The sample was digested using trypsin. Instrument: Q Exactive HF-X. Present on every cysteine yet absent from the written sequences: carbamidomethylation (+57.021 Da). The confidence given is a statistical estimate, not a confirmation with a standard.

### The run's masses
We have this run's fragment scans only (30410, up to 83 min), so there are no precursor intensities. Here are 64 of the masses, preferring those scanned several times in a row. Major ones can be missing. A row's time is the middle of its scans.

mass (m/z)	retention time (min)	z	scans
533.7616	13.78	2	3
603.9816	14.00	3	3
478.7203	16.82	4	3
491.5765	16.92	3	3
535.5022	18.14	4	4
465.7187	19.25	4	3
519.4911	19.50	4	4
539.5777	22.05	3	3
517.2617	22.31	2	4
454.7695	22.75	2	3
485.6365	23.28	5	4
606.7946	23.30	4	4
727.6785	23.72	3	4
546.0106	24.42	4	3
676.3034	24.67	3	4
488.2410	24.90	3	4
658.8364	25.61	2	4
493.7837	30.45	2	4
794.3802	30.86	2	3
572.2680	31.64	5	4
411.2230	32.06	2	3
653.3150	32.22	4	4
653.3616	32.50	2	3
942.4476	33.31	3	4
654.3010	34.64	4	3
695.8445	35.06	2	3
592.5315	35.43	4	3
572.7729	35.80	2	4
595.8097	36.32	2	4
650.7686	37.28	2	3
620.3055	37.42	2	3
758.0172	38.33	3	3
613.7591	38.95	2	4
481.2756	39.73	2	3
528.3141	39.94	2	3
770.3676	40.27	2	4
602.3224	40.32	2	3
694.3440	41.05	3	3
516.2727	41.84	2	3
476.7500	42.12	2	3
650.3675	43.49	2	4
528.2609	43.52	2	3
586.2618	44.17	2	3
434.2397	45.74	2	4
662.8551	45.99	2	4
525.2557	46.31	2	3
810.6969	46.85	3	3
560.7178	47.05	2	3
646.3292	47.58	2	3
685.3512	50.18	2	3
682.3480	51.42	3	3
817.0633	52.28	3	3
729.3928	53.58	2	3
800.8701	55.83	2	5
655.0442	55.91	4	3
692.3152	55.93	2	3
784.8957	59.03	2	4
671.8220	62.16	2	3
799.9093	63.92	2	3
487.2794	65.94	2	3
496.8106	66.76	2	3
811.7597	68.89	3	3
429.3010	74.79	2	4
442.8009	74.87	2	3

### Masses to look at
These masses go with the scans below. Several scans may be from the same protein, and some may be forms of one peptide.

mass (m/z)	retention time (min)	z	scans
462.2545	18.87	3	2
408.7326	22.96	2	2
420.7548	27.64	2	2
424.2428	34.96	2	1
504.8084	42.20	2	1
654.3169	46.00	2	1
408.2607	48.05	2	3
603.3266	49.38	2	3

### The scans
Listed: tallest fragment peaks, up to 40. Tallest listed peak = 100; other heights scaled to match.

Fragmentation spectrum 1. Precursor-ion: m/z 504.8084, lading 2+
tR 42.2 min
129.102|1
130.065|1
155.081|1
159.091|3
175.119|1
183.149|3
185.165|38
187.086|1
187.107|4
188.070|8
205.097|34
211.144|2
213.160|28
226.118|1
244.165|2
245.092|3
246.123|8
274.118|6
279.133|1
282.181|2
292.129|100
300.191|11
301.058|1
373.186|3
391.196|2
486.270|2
Best hit: AVPGLDVLPK
ID confidence: 0.60
Peak annotations: y2 244.17; y1-18 129.10

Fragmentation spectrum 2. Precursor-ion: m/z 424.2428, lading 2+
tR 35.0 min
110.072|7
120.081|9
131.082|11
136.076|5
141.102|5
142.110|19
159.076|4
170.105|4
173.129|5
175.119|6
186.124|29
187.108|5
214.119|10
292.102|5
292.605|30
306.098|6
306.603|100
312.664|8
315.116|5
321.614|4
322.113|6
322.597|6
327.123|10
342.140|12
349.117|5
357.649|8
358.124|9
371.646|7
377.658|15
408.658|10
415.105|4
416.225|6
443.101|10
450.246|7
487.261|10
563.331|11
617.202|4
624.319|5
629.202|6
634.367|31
Best hit: unknown

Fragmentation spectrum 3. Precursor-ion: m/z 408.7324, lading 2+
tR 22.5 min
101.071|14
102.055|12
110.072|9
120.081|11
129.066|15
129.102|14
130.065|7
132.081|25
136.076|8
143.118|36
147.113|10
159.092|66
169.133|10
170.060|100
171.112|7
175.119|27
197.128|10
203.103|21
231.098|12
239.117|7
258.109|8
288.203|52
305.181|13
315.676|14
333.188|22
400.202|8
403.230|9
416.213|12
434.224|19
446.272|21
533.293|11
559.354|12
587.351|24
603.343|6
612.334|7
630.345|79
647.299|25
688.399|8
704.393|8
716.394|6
Best hit: GAELLGTR
ID confidence: 0.85
Peak annotations: y1 175.12; y3 333.19; y4 446.27; b2 129.07; a2 101.07; y5 559.35; imm(E) 102.06; y6 688.40; b3 258.11

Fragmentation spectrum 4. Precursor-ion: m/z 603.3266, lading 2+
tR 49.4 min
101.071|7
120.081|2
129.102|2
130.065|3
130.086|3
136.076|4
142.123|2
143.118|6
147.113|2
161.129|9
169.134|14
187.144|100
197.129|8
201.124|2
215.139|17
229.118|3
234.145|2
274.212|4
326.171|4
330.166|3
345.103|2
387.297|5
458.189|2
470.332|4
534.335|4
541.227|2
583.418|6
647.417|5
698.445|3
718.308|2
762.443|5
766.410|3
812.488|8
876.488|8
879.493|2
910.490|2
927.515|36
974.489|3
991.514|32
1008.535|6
Best hit: TIDDIMELKK
ID confidence: 0.45
Peak annotations: a2 187.14; y8 991.51; b2 215.14; b2-18 197.13; y7 876.49; b3 330.17; internal-ID 229.12; y1-17 130.09; y8-17 974.49; y1 147.11; y1-18 129.10; internal-ID-28 201.12

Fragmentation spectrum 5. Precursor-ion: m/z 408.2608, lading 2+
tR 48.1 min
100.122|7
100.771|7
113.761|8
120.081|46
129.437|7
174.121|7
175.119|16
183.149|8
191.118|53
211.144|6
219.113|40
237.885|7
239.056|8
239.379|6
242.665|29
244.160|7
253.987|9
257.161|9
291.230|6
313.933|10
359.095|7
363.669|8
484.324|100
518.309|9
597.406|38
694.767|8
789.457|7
Best hit: unassigned

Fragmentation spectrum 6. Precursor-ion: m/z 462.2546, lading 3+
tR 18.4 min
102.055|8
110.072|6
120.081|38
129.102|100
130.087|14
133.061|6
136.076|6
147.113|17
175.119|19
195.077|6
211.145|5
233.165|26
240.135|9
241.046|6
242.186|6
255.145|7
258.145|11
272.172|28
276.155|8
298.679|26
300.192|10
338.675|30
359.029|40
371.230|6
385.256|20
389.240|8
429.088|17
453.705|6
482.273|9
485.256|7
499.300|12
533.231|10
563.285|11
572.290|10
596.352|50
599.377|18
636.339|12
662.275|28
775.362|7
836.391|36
Best hit: KLEEM[Oxidation]LPLGPNK
ID confidence: 0.60
Also possible: KIAVGTEWDIPR, probability 0.10
More than one sequence is compatible with the scan.
Peak annotations (best match): y1-18 129.10; y1 147.11; y1-17 130.09; y10-18^2 563.29; y10^2 572.29; imm(E) 102.06; b2 242.19; b3 371.23

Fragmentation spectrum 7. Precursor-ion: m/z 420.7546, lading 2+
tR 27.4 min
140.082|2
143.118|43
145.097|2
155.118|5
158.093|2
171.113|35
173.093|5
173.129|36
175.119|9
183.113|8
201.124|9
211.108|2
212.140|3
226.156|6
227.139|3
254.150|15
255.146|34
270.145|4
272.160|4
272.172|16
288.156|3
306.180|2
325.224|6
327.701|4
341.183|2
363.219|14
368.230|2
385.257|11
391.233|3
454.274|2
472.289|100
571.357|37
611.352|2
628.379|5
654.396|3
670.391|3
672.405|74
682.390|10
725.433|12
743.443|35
Best hit: VAERLPR
ID confidence: 0.80
Also possible: PSLASLPR, probability 0.10
More than one sequence is compatible with the scan.
Peak annotations (best match): a2 143.12; b2 171.11; y2-17 255.15; y2 272.17; y3 385.26; y1 175.12; a3 272.16; y3-17 368.23; y1-17 158.09

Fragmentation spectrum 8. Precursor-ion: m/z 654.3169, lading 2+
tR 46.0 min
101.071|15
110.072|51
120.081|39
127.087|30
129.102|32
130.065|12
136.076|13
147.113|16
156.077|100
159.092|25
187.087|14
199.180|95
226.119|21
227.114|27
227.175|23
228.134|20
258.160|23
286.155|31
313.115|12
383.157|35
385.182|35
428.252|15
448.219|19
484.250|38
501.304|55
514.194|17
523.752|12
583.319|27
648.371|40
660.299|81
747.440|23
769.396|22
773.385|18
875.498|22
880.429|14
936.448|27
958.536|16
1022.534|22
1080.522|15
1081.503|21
Best hit: GSVQYLPDWDK
ID confidence: 0.99
Peak annotations: y5 660.30; y1-18 129.10; y7 936.45; imm(W) 159.09; b3-18 226.12; y3 448.22; y6 773.39; y1 147.11; imm(Q) 101.07; imm(Y) 136.08; y8-18^2 523.75

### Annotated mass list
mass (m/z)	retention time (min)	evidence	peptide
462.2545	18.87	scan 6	KLEEM[Oxidation]LPLGPNK (uncertain)
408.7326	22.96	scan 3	GAELLGTR
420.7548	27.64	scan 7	VAERLPR (uncertain)
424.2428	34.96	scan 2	unknown
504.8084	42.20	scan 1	AVPGLDVLPK (uncertain)
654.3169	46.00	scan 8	GSVQYLPDWDK
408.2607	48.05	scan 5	unknown
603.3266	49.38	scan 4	TIDDIMELKK (only a guess)